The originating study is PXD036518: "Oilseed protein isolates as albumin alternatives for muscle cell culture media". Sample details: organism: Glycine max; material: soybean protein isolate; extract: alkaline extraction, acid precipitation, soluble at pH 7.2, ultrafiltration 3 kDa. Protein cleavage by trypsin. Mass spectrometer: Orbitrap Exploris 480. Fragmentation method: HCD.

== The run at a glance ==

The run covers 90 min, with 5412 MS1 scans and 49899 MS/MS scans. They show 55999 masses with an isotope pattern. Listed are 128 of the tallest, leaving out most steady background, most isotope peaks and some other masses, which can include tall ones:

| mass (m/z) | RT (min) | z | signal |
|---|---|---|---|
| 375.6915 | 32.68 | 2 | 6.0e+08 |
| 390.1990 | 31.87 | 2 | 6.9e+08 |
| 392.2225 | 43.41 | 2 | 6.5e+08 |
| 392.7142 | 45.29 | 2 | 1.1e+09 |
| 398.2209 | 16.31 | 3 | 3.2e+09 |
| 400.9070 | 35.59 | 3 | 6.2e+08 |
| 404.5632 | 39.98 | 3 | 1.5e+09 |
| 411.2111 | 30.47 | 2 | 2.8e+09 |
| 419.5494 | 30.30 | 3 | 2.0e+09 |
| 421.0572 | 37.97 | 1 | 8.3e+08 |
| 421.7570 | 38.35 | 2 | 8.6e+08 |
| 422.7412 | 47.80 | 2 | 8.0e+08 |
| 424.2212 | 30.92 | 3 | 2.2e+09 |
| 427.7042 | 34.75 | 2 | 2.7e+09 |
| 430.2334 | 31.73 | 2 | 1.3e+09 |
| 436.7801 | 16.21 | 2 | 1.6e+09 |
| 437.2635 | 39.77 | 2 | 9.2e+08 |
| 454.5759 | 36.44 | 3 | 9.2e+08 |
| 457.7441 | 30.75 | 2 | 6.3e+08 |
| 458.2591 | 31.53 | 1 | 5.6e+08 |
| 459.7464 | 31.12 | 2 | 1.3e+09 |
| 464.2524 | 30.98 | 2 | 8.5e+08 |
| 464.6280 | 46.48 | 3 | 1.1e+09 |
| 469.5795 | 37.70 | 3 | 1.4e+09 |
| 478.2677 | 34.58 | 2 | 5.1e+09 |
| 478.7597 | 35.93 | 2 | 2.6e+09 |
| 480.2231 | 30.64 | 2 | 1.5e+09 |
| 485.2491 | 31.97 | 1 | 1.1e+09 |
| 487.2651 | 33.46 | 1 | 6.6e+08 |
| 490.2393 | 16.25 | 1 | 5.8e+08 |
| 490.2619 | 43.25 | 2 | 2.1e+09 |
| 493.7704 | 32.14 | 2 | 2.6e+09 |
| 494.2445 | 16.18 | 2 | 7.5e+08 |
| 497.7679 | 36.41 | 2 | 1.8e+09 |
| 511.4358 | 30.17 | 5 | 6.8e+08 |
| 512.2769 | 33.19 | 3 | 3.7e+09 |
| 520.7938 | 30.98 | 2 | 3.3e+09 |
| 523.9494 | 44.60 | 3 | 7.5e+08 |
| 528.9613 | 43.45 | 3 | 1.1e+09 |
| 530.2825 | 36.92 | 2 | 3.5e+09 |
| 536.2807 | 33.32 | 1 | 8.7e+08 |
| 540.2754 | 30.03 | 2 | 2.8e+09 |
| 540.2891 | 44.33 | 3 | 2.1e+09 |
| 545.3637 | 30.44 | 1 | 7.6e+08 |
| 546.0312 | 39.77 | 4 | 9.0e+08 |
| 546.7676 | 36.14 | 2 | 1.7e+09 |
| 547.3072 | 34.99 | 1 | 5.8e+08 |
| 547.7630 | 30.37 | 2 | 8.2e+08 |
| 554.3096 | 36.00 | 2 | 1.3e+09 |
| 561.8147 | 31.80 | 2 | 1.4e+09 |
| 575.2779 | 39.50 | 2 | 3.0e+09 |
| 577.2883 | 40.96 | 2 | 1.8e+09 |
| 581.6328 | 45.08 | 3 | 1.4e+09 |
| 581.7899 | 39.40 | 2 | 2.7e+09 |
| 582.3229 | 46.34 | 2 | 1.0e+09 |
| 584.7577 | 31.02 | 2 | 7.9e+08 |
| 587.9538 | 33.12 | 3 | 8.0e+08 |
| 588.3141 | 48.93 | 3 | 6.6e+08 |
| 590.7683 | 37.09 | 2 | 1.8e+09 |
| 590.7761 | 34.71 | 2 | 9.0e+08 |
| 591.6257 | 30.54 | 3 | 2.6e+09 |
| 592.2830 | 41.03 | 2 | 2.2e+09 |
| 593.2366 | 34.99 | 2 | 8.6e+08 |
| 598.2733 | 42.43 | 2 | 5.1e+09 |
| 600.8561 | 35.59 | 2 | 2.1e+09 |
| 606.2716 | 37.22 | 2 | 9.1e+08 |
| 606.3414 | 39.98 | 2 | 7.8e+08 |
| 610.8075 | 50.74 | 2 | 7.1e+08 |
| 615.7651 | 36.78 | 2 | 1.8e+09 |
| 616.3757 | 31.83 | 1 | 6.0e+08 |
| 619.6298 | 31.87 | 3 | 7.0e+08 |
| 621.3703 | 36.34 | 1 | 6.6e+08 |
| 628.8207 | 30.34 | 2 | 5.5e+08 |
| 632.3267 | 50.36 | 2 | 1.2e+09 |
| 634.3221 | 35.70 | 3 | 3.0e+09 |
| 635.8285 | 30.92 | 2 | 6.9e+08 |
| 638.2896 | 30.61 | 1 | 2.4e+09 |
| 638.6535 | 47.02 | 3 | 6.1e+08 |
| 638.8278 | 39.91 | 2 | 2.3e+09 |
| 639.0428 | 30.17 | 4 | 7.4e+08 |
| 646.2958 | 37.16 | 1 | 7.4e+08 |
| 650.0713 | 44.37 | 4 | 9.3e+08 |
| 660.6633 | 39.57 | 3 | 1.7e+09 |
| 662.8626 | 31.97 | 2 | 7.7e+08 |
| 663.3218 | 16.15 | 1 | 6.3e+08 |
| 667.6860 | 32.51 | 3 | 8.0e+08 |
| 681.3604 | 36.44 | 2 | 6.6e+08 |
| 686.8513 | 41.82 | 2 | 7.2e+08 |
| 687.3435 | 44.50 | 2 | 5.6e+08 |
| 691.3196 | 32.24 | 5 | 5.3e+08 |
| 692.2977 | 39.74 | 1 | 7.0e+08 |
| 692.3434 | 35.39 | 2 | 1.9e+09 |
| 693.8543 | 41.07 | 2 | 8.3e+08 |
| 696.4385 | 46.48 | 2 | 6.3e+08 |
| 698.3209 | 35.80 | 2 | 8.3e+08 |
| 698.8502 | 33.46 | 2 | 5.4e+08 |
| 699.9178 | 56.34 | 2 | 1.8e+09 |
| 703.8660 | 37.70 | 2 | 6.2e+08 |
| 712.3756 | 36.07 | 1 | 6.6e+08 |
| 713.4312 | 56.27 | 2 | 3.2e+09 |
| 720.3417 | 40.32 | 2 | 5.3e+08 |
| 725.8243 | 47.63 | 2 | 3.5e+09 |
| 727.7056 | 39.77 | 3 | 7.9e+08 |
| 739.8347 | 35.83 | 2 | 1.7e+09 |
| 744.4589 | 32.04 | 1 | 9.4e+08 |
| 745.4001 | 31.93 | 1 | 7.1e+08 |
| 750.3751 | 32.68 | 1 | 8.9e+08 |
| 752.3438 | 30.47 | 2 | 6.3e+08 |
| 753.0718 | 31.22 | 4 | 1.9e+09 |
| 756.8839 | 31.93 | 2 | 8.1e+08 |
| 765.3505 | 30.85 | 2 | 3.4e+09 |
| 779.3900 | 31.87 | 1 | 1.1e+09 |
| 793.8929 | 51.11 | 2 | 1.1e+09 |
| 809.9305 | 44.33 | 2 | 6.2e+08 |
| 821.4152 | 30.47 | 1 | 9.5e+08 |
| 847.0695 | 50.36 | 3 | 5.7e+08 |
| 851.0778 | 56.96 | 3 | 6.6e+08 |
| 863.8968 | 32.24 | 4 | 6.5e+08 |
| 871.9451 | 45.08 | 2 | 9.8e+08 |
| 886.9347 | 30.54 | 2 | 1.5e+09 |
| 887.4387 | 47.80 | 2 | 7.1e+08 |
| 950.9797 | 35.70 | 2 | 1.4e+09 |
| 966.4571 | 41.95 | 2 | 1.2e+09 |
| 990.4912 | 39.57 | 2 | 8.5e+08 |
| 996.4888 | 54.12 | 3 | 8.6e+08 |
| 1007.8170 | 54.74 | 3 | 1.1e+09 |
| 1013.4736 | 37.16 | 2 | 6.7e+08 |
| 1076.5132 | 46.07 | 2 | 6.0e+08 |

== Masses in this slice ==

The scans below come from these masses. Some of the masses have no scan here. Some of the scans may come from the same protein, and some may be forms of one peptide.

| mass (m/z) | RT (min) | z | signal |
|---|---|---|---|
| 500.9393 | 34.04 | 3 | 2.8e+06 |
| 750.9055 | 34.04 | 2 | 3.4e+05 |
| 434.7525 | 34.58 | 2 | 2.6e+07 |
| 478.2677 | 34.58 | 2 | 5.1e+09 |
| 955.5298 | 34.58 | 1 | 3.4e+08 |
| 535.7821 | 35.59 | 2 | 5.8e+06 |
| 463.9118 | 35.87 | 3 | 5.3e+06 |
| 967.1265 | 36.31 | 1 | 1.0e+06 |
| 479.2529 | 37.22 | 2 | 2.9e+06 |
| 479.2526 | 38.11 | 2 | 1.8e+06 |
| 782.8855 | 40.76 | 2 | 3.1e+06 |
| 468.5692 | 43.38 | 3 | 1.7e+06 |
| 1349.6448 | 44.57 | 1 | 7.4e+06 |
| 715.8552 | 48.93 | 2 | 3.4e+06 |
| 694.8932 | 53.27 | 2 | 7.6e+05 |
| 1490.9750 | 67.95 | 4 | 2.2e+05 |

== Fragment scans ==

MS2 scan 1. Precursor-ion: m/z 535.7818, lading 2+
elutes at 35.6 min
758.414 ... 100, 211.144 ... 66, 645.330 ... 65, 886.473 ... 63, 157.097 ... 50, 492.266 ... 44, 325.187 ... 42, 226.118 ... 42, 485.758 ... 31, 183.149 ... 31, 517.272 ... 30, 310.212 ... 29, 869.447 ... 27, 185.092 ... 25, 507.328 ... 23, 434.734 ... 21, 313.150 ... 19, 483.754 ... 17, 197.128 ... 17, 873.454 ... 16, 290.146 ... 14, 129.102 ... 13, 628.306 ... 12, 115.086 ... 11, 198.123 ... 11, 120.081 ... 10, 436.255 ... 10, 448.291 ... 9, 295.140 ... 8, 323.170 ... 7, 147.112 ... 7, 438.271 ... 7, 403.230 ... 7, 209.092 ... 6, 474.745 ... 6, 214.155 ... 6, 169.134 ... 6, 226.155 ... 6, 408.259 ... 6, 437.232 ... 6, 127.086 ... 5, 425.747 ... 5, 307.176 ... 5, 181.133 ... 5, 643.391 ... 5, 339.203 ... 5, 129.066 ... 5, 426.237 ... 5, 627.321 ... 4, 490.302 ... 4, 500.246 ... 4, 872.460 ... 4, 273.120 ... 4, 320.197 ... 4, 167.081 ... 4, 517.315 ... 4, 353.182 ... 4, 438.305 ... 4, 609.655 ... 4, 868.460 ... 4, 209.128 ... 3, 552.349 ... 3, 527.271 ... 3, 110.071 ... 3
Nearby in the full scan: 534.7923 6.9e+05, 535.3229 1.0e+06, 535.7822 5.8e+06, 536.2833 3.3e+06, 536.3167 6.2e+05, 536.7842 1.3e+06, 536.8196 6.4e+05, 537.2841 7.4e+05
Peak assignments: y2 = 290.146 | y3 = 403.230 | y4 = 517.272 | y5 = 645.330 | y5^2 = 323.170 | y6 = 758.414 | y7 = 886.473 | y8^2 = 492.266 | b2 = 185.092 | b3 = 313.150 | b4 = 426.237 | y2-17 = 273.120 | y4-17 = 500.246 | y5-18 = 627.321 | y5-17 = 628.306 | y7-18 = 868.460 | y7-17 = 869.447 | y7-18^2 = 434.734 | y8-17^2 = 483.754 | b2-18 = 167.081 | b3-18 = 295.140 | a2 = 157.097 | parent-17^2 = 527.271 | int PQ-28 = 198.123 | int PQ = 226.118 | int PQL = 339.203
ID: SPQLQNLRD [firm]
From: Beta-conglycinin alpha subunit 1 (CG-3, P0DO16)

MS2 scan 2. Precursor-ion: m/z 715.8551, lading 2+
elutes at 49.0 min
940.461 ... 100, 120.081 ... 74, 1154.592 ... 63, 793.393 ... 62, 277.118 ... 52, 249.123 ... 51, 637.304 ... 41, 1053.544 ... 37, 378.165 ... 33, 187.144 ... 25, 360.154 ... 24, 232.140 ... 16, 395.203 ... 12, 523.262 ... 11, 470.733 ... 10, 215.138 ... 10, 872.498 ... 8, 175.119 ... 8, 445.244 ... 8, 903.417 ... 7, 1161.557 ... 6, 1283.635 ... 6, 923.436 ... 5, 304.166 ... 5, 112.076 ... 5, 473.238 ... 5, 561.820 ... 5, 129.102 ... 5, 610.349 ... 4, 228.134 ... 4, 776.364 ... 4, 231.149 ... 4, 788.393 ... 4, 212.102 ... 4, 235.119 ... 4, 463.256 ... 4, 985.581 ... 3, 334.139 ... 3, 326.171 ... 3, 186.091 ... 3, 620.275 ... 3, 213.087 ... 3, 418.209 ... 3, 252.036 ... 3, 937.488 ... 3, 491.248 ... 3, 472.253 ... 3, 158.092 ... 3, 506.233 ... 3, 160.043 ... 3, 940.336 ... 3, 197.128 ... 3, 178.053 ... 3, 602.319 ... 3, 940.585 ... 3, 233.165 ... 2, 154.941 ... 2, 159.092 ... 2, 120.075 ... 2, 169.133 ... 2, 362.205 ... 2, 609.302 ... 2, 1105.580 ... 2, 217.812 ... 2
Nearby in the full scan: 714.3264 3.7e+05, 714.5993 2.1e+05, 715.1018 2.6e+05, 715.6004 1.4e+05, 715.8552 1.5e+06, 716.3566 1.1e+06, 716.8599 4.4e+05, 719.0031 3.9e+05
Peak assignments: y1 = 175.119 | y2 = 232.140 | y3 = 395.203 | y4 = 523.262 | y5 = 637.304 | y6 = 793.393 | y7 = 940.461 | y7^2 = 470.733 | y8 = 1053.544 | y9 = 1154.592 | y10 = 1283.635 | b2 = 277.118 | b3 = 378.165 | b4 = 491.248 | y1-17 = 158.092 | y4-17 = 506.233 | y5-17 = 620.275 | y6-17 = 776.364 | y7-17 = 923.436 | b3-18 = 360.154 | b4-18 = 473.238 | a2 = 249.123 | a4 = 463.256 | int TL-28 = 187.144 | int TL-18 = 197.128 | int TL = 215.138 | int FK[Formyl] = 304.166 | int TLF = 362.205 | int FK[Formyl]N = 418.209 | imm(F) = 120.081
ID: FETLFK[Formyl]NQYGR [good]
From: Beta-conglycinin alpha subunit 1 (CG-3, P0DO16)

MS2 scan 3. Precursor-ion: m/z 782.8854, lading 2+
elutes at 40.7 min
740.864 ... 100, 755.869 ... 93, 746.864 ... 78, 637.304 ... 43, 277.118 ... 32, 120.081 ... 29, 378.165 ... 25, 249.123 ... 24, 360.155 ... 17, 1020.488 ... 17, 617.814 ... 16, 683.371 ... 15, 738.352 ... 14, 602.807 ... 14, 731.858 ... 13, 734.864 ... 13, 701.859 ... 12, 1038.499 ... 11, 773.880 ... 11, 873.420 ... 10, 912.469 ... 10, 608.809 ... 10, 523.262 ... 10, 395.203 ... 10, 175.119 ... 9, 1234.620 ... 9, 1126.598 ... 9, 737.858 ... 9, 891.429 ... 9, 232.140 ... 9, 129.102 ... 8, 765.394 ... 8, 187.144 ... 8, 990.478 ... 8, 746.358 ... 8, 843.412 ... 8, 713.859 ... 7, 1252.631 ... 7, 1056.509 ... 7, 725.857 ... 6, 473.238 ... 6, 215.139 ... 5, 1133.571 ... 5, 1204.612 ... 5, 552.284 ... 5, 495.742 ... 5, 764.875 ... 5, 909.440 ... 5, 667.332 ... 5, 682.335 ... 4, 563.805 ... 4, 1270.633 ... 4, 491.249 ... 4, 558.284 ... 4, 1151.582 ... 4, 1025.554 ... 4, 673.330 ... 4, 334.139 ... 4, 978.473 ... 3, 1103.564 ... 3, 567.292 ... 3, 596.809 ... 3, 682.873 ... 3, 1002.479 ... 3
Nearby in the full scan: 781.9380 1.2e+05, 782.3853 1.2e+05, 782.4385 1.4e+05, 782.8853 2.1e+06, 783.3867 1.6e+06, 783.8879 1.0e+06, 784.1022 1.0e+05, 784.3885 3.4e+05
Peak assignments: nothing assigned
ID: no reliable match

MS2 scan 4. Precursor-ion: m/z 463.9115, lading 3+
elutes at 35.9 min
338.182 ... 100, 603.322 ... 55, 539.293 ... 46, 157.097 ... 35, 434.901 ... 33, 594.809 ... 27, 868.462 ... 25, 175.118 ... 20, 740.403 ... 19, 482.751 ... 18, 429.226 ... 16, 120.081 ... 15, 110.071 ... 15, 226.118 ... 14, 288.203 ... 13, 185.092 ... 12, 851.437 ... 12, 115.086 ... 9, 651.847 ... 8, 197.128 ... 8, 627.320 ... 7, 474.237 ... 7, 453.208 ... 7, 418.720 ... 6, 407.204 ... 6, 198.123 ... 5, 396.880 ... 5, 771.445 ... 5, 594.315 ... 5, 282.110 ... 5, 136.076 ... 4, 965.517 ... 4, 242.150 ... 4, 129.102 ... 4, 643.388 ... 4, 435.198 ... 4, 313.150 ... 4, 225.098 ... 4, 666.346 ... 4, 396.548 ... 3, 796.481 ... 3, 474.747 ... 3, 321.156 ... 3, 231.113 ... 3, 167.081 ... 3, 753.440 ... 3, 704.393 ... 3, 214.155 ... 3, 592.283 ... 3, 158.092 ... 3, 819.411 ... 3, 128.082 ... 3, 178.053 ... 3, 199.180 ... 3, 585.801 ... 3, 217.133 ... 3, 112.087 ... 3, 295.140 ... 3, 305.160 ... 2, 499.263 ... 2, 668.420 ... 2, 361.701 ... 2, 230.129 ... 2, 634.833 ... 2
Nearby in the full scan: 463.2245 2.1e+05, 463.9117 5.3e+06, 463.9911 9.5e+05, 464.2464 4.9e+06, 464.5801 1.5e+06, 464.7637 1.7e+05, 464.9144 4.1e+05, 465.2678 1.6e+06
Against scan 1, this peptide measures about 319.16 Da heavier. Shared peaks include scan 1's b2 and b3. Moved by the same mass, divided by the ion's charge: scan 1's y5^2 to 482.751 (y7^2 here), y8^2 to 651.847 (y10^2 here).
Peak assignments: y1 = 175.118 | y2 = 338.182 | y3 = 453.208 | y4^2 = 305.160 | y5^2 = 361.701 | y6^2 = 418.720 | y7^2 = 482.751 | y8^2 = 539.293 | y9^2 = 603.322 | y10^2 = 651.847 | y10^3 = 434.901 | b2 = 185.092 | b3 = 313.150 | y1-17 = 158.092 | y2-17 = 321.156 | y3-18 = 435.198 | y4-17 = 592.283 | y6-17 = 819.411 | y7-17^2 = 474.237 | y9-18^2 = 594.315 | y9-17^2 = 594.809 | b2-18 = 167.081 | b3-18 = 295.140 | a2 = 157.097 | int PQ-28 = 198.123 | int QL-28 = 214.155 | int PQ = 226.118 | int QL = 242.150 | int NLRD = 499.263 | imm(R-17) = 112.087 | imm(Y) = 136.076
ID: SPQLQNLRDYR [firm]
From: Beta-conglycinin alpha subunit 1 (CG-3, P0DO16)

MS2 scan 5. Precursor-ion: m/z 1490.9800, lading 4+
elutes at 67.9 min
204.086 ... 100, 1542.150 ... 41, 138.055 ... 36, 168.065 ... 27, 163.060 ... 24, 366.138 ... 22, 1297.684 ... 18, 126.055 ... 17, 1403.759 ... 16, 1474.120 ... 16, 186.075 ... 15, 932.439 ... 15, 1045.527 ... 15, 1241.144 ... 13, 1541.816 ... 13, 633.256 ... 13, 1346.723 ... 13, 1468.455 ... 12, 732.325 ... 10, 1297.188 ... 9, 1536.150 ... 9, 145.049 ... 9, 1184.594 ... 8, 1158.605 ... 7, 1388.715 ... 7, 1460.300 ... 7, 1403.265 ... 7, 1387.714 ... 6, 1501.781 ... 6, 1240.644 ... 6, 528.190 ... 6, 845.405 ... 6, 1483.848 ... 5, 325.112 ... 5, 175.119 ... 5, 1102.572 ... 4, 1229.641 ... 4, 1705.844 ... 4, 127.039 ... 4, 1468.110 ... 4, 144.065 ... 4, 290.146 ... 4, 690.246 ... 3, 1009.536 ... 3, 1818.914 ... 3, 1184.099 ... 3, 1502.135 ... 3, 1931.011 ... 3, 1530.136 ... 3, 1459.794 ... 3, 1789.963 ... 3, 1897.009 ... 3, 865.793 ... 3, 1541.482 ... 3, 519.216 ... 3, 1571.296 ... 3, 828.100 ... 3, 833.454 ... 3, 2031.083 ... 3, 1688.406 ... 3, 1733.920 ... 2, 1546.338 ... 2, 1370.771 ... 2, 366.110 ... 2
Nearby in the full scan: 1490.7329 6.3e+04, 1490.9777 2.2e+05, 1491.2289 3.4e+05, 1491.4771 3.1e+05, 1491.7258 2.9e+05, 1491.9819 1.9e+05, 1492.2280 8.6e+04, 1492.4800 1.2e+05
Peak assignments: nothing assigned
ID: not identified

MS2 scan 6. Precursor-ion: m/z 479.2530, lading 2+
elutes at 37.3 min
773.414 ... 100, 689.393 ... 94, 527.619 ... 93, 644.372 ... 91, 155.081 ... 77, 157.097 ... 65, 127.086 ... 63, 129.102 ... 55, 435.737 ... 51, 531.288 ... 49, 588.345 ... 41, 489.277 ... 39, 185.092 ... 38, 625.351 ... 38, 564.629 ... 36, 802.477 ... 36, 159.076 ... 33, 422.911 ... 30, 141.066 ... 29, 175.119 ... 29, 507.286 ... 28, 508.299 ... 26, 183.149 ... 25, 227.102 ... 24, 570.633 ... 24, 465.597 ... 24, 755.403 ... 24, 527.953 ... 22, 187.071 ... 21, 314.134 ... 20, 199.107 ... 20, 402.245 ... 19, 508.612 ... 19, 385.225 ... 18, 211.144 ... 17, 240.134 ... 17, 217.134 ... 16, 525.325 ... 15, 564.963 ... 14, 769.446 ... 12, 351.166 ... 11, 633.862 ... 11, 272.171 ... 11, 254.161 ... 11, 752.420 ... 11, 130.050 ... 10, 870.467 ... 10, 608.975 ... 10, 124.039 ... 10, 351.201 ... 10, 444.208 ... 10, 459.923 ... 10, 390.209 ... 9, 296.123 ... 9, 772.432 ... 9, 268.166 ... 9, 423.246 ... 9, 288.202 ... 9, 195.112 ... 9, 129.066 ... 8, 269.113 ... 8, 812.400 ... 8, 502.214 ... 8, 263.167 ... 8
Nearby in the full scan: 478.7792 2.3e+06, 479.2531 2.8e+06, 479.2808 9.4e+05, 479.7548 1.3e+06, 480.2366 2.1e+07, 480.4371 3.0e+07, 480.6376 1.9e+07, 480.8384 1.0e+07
Compared with scan 1, the neutral mass is about 113.06 Da lighter. Shared peaks include scan 1's b2. Shifted by that mass, divided by the ion's charge: that scan's y7 to 773.414 (y6 here), y8^2 to 435.737 (y7^2 here).
Peak assignments: y1 = 175.119 | y2 = 288.202 | y3 = 402.245 | y4 = 531.288 | y5 = 644.372 | y6 = 773.414 | y7 = 870.467 | y7^2 = 435.737 | b2 = 185.092 | b3 = 314.134 | b3-18 = 296.123 | a2 = 157.097
ID: SPQ[Deamidated]LQ[Deamidated]NLR [firm]
From: Beta-conglycinin alpha subunit 1 (CG-3, P0DO16)

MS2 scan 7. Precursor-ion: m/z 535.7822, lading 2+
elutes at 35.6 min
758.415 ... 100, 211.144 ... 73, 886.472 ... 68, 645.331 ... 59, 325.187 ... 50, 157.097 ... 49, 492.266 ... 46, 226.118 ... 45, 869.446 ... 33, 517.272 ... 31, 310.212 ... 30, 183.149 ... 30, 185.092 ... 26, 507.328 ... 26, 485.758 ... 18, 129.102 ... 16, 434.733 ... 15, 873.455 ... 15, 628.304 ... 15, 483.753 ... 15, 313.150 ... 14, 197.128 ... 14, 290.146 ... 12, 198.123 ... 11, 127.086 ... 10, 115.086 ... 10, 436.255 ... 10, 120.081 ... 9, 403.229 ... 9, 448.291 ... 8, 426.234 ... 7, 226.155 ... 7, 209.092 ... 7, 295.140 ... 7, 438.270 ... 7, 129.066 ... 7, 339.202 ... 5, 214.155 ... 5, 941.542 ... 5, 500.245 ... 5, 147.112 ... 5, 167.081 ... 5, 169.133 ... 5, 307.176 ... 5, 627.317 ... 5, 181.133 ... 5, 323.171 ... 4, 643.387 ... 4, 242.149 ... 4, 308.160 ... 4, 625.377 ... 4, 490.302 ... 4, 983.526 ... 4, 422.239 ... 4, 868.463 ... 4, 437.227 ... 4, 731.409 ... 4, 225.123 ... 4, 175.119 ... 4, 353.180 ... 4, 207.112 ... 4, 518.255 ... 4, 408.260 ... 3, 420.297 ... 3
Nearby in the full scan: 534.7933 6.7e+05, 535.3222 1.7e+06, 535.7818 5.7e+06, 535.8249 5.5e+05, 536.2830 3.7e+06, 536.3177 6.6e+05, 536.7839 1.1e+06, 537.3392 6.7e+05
The same precursor as scan 1 and at about the same time. The peaks in common include that scan's y2, y3, y4, y5, y5^2, y6, y7 and y8^2.
Peak assignments: y2 = 290.146 | y3 = 403.229 | y4 = 517.272 | y5 = 645.331 | y5^2 = 323.171 | y6 = 758.415 | y7 = 886.472 | y8 = 983.526 | y8^2 = 492.266 | b2 = 185.092 | b3 = 313.150 | b4 = 426.234 | y4-17 = 500.245 | y5-18 = 627.317 | y5-17 = 628.304 | y7-18 = 868.463 | y7-17 = 869.446 | y7-18^2 = 434.733 | y8-17^2 = 483.753 | b2-18 = 167.081 | b3-18 = 295.140 | a2 = 157.097 | int PQ-28 = 198.123 | int QL-28 = 214.155 | int PQ = 226.118 | int QL = 242.149 | int PQL = 339.202
ID: SPQLQNLRD [firm]
From: Beta-conglycinin alpha subunit 1 (CG-3, P0DO16)

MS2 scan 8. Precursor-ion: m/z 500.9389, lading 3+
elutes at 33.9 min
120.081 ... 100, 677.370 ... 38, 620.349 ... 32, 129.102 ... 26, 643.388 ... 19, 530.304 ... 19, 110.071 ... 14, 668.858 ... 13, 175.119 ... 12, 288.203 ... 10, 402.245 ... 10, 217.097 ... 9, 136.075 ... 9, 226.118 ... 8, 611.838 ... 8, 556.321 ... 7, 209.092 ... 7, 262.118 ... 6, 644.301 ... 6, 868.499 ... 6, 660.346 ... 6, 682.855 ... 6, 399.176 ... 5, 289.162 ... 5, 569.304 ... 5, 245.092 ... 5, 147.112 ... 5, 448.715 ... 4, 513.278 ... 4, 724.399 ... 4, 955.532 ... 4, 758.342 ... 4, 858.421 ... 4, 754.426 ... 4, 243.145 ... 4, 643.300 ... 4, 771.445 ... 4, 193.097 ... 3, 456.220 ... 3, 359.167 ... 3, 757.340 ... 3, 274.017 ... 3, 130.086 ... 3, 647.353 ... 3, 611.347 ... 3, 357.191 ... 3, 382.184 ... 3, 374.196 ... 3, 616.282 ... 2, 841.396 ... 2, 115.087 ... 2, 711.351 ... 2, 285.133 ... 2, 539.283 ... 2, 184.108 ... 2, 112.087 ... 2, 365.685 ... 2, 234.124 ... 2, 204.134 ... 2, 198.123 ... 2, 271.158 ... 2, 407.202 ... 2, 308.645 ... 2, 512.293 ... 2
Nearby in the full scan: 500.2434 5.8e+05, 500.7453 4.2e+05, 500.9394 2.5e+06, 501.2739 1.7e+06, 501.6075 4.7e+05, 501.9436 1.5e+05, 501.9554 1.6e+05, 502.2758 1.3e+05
Against scan 6, the neutral mass is about 543.30 Da heavier. Shared peaks include scan 6's y1, y2 and y3.
Peak assignments: y1 = 175.119 | y2 = 288.203 | y3 = 402.245 | y4 = 530.304 | y5 = 643.388 | y6 = 771.445 | y7 = 868.499 | y8 = 955.532 | y9^2 = 556.321 | y10^2 = 620.349 | y11^2 = 677.370 | b2 = 262.118 | b6^2 = 365.685 | b7 = 858.421 | y4-18 = 512.293 | y4-17 = 513.278 | y6-17 = 754.426 | y10-18^2 = 611.347 | y10-17^2 = 611.838 | y11-17^2 = 668.858 | b2-17 = 245.092 | b5-17 = 616.282 | b5-17^2 = 308.645 | b7-17 = 841.396 | a2 = 234.124 | int PQ-28 = 198.123 | int PQ = 226.118 | imm(R-17) = 112.087 | imm(F) = 120.081
ID: FNQRSPQLQNLR [firm]
From: Beta-conglycinin alpha subunit 1 (CG-3, P0DO16)

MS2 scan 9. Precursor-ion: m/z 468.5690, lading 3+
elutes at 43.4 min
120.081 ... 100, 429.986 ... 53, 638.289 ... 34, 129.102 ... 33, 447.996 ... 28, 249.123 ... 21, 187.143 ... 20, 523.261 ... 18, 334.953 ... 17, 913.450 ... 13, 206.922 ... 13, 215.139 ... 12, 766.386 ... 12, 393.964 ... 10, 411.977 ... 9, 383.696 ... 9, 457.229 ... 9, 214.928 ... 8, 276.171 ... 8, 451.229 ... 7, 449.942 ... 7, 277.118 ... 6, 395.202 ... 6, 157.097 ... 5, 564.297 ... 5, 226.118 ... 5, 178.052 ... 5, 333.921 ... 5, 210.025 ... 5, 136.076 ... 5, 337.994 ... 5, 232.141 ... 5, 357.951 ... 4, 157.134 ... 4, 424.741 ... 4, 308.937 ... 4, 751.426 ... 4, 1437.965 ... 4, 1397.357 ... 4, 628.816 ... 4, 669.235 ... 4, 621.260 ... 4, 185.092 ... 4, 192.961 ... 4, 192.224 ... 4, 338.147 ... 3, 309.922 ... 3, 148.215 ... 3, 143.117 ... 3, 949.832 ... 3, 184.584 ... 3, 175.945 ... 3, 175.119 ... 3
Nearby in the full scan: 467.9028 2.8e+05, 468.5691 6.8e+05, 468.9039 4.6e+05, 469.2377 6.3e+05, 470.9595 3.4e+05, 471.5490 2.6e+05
Against scan 2, the neutral mass is about 27.01 Da lighter. Recurring here: scan 2's b2, y1, y2, y3 and y4. Shifted by that mass, divided by the ion's charge: scan 2's y6 to 766.386, y7 to 913.450, y7^2 to 457.229.
Peak assignments: y1 = 175.119 | y2 = 232.141 | y3 = 395.202 | y4 = 523.261 | y5 = 638.289 | y6 = 766.386 | y6^2 = 383.696 | y7 = 913.450 | y7^2 = 457.229 | y9^2 = 564.297 | y10^2 = 628.816 | b2 = 277.118 | y5-17 = 621.260 | a2 = 249.123 | int TL-28 = 187.143 | int TL = 215.139 | int FK = 276.171 | imm(F) = 120.081 | imm(Y) = 136.076
ID: FETLFKN[Deamidated]QYGR [firm]
From: Beta-conglycinin alpha subunit 1 (CG-3, P0DO16)

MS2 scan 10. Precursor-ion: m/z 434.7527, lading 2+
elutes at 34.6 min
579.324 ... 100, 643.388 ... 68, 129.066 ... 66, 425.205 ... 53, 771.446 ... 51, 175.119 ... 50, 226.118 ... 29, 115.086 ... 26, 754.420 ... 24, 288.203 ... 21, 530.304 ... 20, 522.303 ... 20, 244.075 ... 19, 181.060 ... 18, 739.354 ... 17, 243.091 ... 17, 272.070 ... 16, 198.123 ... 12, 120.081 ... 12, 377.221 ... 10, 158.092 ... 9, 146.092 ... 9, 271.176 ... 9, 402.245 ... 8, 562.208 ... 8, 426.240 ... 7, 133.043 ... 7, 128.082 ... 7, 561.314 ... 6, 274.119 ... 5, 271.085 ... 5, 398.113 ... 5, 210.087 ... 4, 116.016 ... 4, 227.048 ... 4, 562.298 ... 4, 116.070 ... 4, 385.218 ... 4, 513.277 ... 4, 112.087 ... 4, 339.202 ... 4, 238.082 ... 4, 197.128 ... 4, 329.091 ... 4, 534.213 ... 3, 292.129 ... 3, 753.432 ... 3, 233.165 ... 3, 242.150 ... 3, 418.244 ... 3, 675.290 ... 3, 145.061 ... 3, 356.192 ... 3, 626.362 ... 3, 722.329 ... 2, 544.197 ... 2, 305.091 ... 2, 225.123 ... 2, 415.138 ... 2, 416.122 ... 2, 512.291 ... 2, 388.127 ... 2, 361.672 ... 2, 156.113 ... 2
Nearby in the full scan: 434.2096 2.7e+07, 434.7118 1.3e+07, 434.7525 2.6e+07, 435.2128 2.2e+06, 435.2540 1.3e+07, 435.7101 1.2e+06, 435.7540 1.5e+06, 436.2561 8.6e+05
Against scan 8, this peptide measures about 632.30 Da lighter. The peaks in common include scan 8's y1, y2, y3, y4, y5 and y6. Moved by the same mass: that scan's b7 to 226.118 (b2 here).
Peak assignments: y1 = 175.119 | y2 = 288.203 | y3 = 402.245 | y4 = 530.304 | y5 = 643.388 | y6 = 771.446 | b2 = 226.118 | b3 = 339.202 | y1-17 = 158.092 | y2-17 = 271.176 | y3-17 = 385.218 | y4-18 = 512.291 | y4-17 = 513.277 | y5-17 = 626.362 | y6-17 = 754.420 | a2 = 198.123 | parent-17^2 = 426.240 | int LQN = 356.192 | imm(R-17) = 112.087
ID: PQLQNLR [firm]
From: Beta-conglycinin alpha subunit 1 (CG-3, P0DO16)

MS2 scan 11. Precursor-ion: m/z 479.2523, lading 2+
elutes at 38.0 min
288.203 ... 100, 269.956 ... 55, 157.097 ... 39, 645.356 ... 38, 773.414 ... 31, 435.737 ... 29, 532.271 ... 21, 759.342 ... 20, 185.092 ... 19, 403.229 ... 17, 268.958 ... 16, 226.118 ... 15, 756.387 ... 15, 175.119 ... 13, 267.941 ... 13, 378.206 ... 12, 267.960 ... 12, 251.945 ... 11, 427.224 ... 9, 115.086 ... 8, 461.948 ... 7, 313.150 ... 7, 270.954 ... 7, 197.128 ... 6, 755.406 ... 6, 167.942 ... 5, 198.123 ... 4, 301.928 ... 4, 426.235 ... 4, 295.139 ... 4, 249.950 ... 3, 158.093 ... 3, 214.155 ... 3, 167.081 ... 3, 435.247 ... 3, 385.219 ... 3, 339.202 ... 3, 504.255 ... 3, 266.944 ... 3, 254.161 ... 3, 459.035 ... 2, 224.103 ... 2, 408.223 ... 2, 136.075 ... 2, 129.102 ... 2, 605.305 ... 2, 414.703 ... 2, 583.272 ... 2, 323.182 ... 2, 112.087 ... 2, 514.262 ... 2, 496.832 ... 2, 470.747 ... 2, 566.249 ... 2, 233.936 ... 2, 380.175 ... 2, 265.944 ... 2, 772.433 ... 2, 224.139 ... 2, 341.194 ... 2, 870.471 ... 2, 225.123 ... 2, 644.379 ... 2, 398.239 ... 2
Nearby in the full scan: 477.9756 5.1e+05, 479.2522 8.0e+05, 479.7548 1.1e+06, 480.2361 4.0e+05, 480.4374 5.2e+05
The same precursor as scan 6. A modification may sit on another residue here, which would move the fragments between the two sites. Recurring here: that scan's b2, y1, y2, y6, y7 and y7^2.
Peak assignments: y1 = 175.119 | y2 = 288.203 | y3 = 403.229 | y4 = 532.271 | y5 = 645.356 | y5^2 = 323.182 | y6 = 773.414 | y7 = 870.471 | y7^2 = 435.737 | b2 = 185.092 | b3 = 313.150 | b4 = 426.235 | y1-17 = 158.093 | y3-18 = 385.219 | y4-18 = 514.262 | y6-17 = 756.387 | y7-17^2 = 427.224 | b2-18 = 167.081 | b3-18 = 295.139 | b4-18 = 408.223 | a2 = 157.097 | a4 = 398.239 | int PQ-28 = 198.123 | int PQ = 226.118 | int PQL = 339.202 | int PQLQ[Deamidated]N[Deamidated] = 583.272 | imm(R-17) = 112.087
ID: SPQLQ[Deamidated]N[Deamidated]LR [firm]
From: Beta-conglycinin alpha subunit 1 (CG-3, P0DO16)

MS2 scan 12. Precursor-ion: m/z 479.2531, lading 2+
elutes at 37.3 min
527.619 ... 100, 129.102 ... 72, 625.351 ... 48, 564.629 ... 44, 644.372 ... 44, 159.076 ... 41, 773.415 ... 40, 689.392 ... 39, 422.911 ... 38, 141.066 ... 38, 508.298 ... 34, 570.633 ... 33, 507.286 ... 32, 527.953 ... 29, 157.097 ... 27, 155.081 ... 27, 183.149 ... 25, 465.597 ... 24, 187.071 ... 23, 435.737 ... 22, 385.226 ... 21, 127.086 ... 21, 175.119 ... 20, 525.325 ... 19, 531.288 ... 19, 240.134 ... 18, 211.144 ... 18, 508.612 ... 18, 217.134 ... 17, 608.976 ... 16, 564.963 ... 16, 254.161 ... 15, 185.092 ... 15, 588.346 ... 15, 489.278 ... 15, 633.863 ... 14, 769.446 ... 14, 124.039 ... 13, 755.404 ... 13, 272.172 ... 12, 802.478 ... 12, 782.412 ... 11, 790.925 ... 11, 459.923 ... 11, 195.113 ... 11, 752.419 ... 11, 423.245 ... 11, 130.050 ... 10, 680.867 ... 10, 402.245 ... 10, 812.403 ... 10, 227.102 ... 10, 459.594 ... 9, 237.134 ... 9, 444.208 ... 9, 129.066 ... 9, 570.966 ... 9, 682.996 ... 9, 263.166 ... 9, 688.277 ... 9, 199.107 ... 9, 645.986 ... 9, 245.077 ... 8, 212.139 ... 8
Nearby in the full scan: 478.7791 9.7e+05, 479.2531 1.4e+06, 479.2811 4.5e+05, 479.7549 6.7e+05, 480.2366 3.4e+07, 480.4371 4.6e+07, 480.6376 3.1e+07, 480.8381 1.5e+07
Same precursor as scan 6 and at about the same time. The peaks in common include that scan's b2, y1, y3, y4, y5, y6 and y7^2.
Peak assignments: y1 = 175.119 | y3 = 402.245 | y4 = 531.288 | y5 = 644.372 | y6 = 773.415 | y7^2 = 435.737 | b2 = 185.092 | a2 = 157.097
ID: SPQ[Deamidated]LQ[Deamidated]NLR [firm]
From: Beta-conglycinin alpha subunit 1 (CG-3, P0DO16)

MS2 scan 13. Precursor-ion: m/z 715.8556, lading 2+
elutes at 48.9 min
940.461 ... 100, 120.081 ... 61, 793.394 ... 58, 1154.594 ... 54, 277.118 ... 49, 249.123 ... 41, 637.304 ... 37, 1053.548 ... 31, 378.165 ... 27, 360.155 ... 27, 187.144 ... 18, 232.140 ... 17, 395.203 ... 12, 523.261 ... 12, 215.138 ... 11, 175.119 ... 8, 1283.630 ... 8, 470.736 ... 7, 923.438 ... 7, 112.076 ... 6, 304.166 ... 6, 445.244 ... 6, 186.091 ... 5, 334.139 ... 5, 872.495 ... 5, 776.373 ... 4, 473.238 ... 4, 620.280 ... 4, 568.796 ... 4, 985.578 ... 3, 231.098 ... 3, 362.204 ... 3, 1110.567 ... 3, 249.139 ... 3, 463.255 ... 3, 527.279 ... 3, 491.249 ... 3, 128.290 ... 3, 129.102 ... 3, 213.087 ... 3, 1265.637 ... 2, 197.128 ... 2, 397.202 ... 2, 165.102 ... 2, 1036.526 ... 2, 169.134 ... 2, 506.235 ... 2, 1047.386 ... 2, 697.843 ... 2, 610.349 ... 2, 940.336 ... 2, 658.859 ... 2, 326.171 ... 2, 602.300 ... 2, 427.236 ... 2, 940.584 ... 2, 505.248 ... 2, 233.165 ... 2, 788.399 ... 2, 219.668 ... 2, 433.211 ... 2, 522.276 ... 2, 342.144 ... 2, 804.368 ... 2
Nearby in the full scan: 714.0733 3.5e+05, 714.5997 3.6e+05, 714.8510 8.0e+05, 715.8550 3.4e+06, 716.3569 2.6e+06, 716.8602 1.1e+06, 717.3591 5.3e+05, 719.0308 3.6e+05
The same precursor as scan 2 and at about the same time. Recurring here: that scan's y4, y5, y6, y7, y7^2, y8, y9 and y10.
Peak assignments: y1 = 175.119 | y2 = 232.140 | y3 = 395.203 | y4 = 523.261 | y5 = 637.304 | y6 = 793.394 | y6^2 = 397.202 | y7 = 940.461 | y7^2 = 470.736 | y8 = 1053.548 | y8^2 = 527.279 | y9 = 1154.594 | y10 = 1283.630 | b2 = 277.118 | b3 = 378.165 | b4 = 491.249 | y4-18 = 505.248 | y4-17 = 506.235 | y5-17 = 620.280 | y6-17 = 776.373 | y7-17 = 923.438 | y9-18^2 = 568.796 | y10-18 = 1265.637 | b3-18 = 360.155 | b4-18 = 473.238 | a2 = 249.123 | a4 = 463.255 | int TL-28 = 187.144 | int TL-18 = 197.128 | int ET-18 = 213.087 | int TL = 215.138 | int ET = 231.098 | int FK[Formyl] = 304.166 | int TLF = 362.204 | imm(F) = 120.081
ID: FETLFK[Formyl]NQYGR [good]
From: Beta-conglycinin alpha subunit 1 (CG-3, P0DO16)

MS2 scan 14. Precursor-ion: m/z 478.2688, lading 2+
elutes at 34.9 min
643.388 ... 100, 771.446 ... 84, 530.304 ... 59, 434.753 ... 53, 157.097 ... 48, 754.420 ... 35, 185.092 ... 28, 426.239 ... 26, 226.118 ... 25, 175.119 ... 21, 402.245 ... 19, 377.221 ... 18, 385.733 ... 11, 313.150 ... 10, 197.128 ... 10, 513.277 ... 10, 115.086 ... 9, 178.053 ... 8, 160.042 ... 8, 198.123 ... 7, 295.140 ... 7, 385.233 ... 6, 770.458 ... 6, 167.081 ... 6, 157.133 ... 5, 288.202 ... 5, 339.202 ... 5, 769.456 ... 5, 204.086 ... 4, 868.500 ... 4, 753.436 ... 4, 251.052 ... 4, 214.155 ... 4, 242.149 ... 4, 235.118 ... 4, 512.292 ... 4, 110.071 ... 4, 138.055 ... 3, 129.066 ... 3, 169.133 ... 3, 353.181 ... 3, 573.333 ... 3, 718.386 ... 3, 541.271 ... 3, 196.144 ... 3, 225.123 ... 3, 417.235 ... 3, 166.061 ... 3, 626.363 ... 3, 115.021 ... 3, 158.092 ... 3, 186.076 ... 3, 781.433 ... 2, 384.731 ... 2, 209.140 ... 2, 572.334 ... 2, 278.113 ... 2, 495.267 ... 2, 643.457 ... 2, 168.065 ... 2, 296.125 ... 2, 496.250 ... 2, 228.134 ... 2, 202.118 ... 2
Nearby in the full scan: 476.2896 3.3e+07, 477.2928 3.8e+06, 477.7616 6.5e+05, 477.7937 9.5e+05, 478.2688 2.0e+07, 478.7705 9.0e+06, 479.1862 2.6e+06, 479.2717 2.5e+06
Against scan 11, the neutral mass is about 1.97 Da lighter. The peaks in common include scan 11's b2, b3, b4, y1 and y2. Shifted by that mass, divided by the ion's charge: that scan's y4 to 530.304, y5 to 643.388, y6 to 771.446, y7 to 868.500, y7^2 to 434.753.
Peak assignments: y1 = 175.119 | y2 = 288.202 | y3 = 402.245 | y4 = 530.304 | y5 = 643.388 | y6 = 771.446 | y7 = 868.500 | y7^2 = 434.753 | b2 = 185.092 | b3 = 313.150 | b4 = 426.239 | y1-17 = 158.092 | y4-18 = 512.292 | y4-17 = 513.277 | y5-17 = 626.363 | y6-17 = 754.420 | b2-18 = 167.081 | b3-18 = 295.140 | b3-17 = 296.125 | a2 = 157.097 | int PQ-28 = 198.123 | int QL-28 = 214.155 | int PQ = 226.118 | int NL = 228.134 | int QL = 242.149 | int PQL = 339.202
ID: SPQLQNLR [firm]
From: Beta-conglycinin alpha subunit 1 (CG-3, P0DO16)

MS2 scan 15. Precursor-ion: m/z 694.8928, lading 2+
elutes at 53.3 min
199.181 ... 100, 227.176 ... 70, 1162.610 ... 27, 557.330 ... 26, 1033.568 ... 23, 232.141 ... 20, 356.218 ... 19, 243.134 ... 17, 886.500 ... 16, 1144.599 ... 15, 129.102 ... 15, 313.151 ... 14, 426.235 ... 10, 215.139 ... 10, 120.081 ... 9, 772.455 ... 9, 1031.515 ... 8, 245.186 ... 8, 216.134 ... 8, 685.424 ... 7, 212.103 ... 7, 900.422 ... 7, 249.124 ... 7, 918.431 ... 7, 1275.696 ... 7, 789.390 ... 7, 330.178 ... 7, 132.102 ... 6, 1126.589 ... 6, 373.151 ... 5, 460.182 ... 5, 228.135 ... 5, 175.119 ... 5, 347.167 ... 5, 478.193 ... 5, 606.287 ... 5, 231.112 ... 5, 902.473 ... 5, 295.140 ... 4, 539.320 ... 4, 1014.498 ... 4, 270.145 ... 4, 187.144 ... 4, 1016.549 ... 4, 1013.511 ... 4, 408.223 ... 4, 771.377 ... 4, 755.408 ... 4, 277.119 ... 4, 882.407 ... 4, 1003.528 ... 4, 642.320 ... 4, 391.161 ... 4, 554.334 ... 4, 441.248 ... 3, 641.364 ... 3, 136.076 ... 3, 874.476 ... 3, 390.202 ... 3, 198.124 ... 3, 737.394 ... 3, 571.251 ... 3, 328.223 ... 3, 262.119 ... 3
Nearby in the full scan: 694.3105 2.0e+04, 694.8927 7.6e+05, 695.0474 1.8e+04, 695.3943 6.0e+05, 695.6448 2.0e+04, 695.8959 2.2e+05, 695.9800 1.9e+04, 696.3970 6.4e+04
Peak assignments: y1 = 132.102 | y2 = 245.186 | y5 = 557.330 | y6 = 685.424 | y7 = 772.455 | y8 = 886.500 | y9 = 1033.568 | y10 = 1162.610 | y11 = 1275.696 | b2 = 227.176 | b3 = 356.218 | b10 = 1144.599 | y5-18 = 539.320 | y9-17 = 1016.549 | b7-17^2 = 408.223 | b10-18 = 1126.589 | a2 = 199.181 | a3 = 328.223 | int TL-28 = 187.144 | int SK-18 = 198.124 | int PN = 212.103 | int TL = 215.139 | int SK = 216.134 | int LE = 243.134 | int EF-28 = 249.124 | int FN = 262.119 | int EF = 277.119 | int PNT-18 = 295.140 | int PNT = 313.151 | int NSK = 330.178 | int EFN-18 = 373.151 | int LEF = 390.202 | int EFN = 391.161 | int PNTL = 426.235 | int KPNT = 441.248 | int EFNS = 478.193 | imm(F) = 120.081
ID: ILEFNSKPNTLL [firm]
From: Beta-conglycinin alpha subunit 1 (CG-3, P0DO16) (or a close relative)

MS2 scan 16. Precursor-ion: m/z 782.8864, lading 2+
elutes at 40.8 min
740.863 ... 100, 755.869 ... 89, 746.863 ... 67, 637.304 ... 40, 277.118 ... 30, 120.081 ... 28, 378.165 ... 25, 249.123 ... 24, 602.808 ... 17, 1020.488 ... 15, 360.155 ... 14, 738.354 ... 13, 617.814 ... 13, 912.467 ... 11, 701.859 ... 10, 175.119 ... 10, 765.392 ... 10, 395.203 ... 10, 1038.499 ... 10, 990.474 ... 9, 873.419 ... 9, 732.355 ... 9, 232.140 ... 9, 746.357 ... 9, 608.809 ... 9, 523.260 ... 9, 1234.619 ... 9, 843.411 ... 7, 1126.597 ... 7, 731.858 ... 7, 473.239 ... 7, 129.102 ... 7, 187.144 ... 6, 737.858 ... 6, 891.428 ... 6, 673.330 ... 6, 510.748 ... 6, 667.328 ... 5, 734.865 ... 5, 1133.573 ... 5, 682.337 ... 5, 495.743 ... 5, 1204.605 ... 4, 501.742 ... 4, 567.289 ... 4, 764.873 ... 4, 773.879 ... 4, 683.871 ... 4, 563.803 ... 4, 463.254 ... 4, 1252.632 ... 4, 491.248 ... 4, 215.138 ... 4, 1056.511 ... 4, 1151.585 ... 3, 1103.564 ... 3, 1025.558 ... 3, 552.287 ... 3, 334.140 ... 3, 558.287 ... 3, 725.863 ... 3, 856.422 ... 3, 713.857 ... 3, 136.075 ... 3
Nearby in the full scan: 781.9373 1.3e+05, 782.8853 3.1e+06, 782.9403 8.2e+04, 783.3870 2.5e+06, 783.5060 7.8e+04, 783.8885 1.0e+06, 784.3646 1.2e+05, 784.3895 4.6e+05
Peak assignments: nothing assigned
ID: not identified

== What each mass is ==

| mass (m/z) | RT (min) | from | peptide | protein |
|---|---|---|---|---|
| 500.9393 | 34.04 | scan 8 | FNQRSPQLQNLR | CG-3 |
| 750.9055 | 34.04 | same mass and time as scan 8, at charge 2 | FNQRSPQLQNLR | CG-3 |
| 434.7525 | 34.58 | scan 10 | PQLQNLR | CG-3 |
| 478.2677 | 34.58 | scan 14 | SPQLQNLR | CG-3 |
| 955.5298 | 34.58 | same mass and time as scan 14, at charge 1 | SPQLQNLR | CG-3 |
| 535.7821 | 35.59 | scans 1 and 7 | SPQLQNLRD | CG-3 |
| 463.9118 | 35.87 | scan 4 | SPQLQNLRDYR | CG-3 |
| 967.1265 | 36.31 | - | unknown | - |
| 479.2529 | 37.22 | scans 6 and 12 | SPQ[Deamidated]LQ[Deamidated]NLR | CG-3 |
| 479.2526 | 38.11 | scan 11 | SPQLQ[Deamidated]N[Deamidated]LR | CG-3 |
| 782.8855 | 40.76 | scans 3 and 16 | unknown | - |
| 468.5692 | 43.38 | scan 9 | FETLFKN[Deamidated]QYGR | CG-3 |
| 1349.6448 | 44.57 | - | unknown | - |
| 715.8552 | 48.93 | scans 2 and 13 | FETLFK[Formyl]NQYGR | CG-3 |
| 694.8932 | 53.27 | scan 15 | ILEFNSKPNTLL | CG-3 (or a close relative) |
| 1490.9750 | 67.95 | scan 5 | unknown | - |

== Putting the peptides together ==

- Scans 1, 2, 4, 6, 7, 8, 9, 10, 11, 12, 13, 14 and 15: 7 peptides of Beta-conglycinin alpha subunit 1 (CG-3, P0DO16). These scans cover residues 203-213 and 220-246 of its 605 residues. 1 of the peptides could also come from a close relative.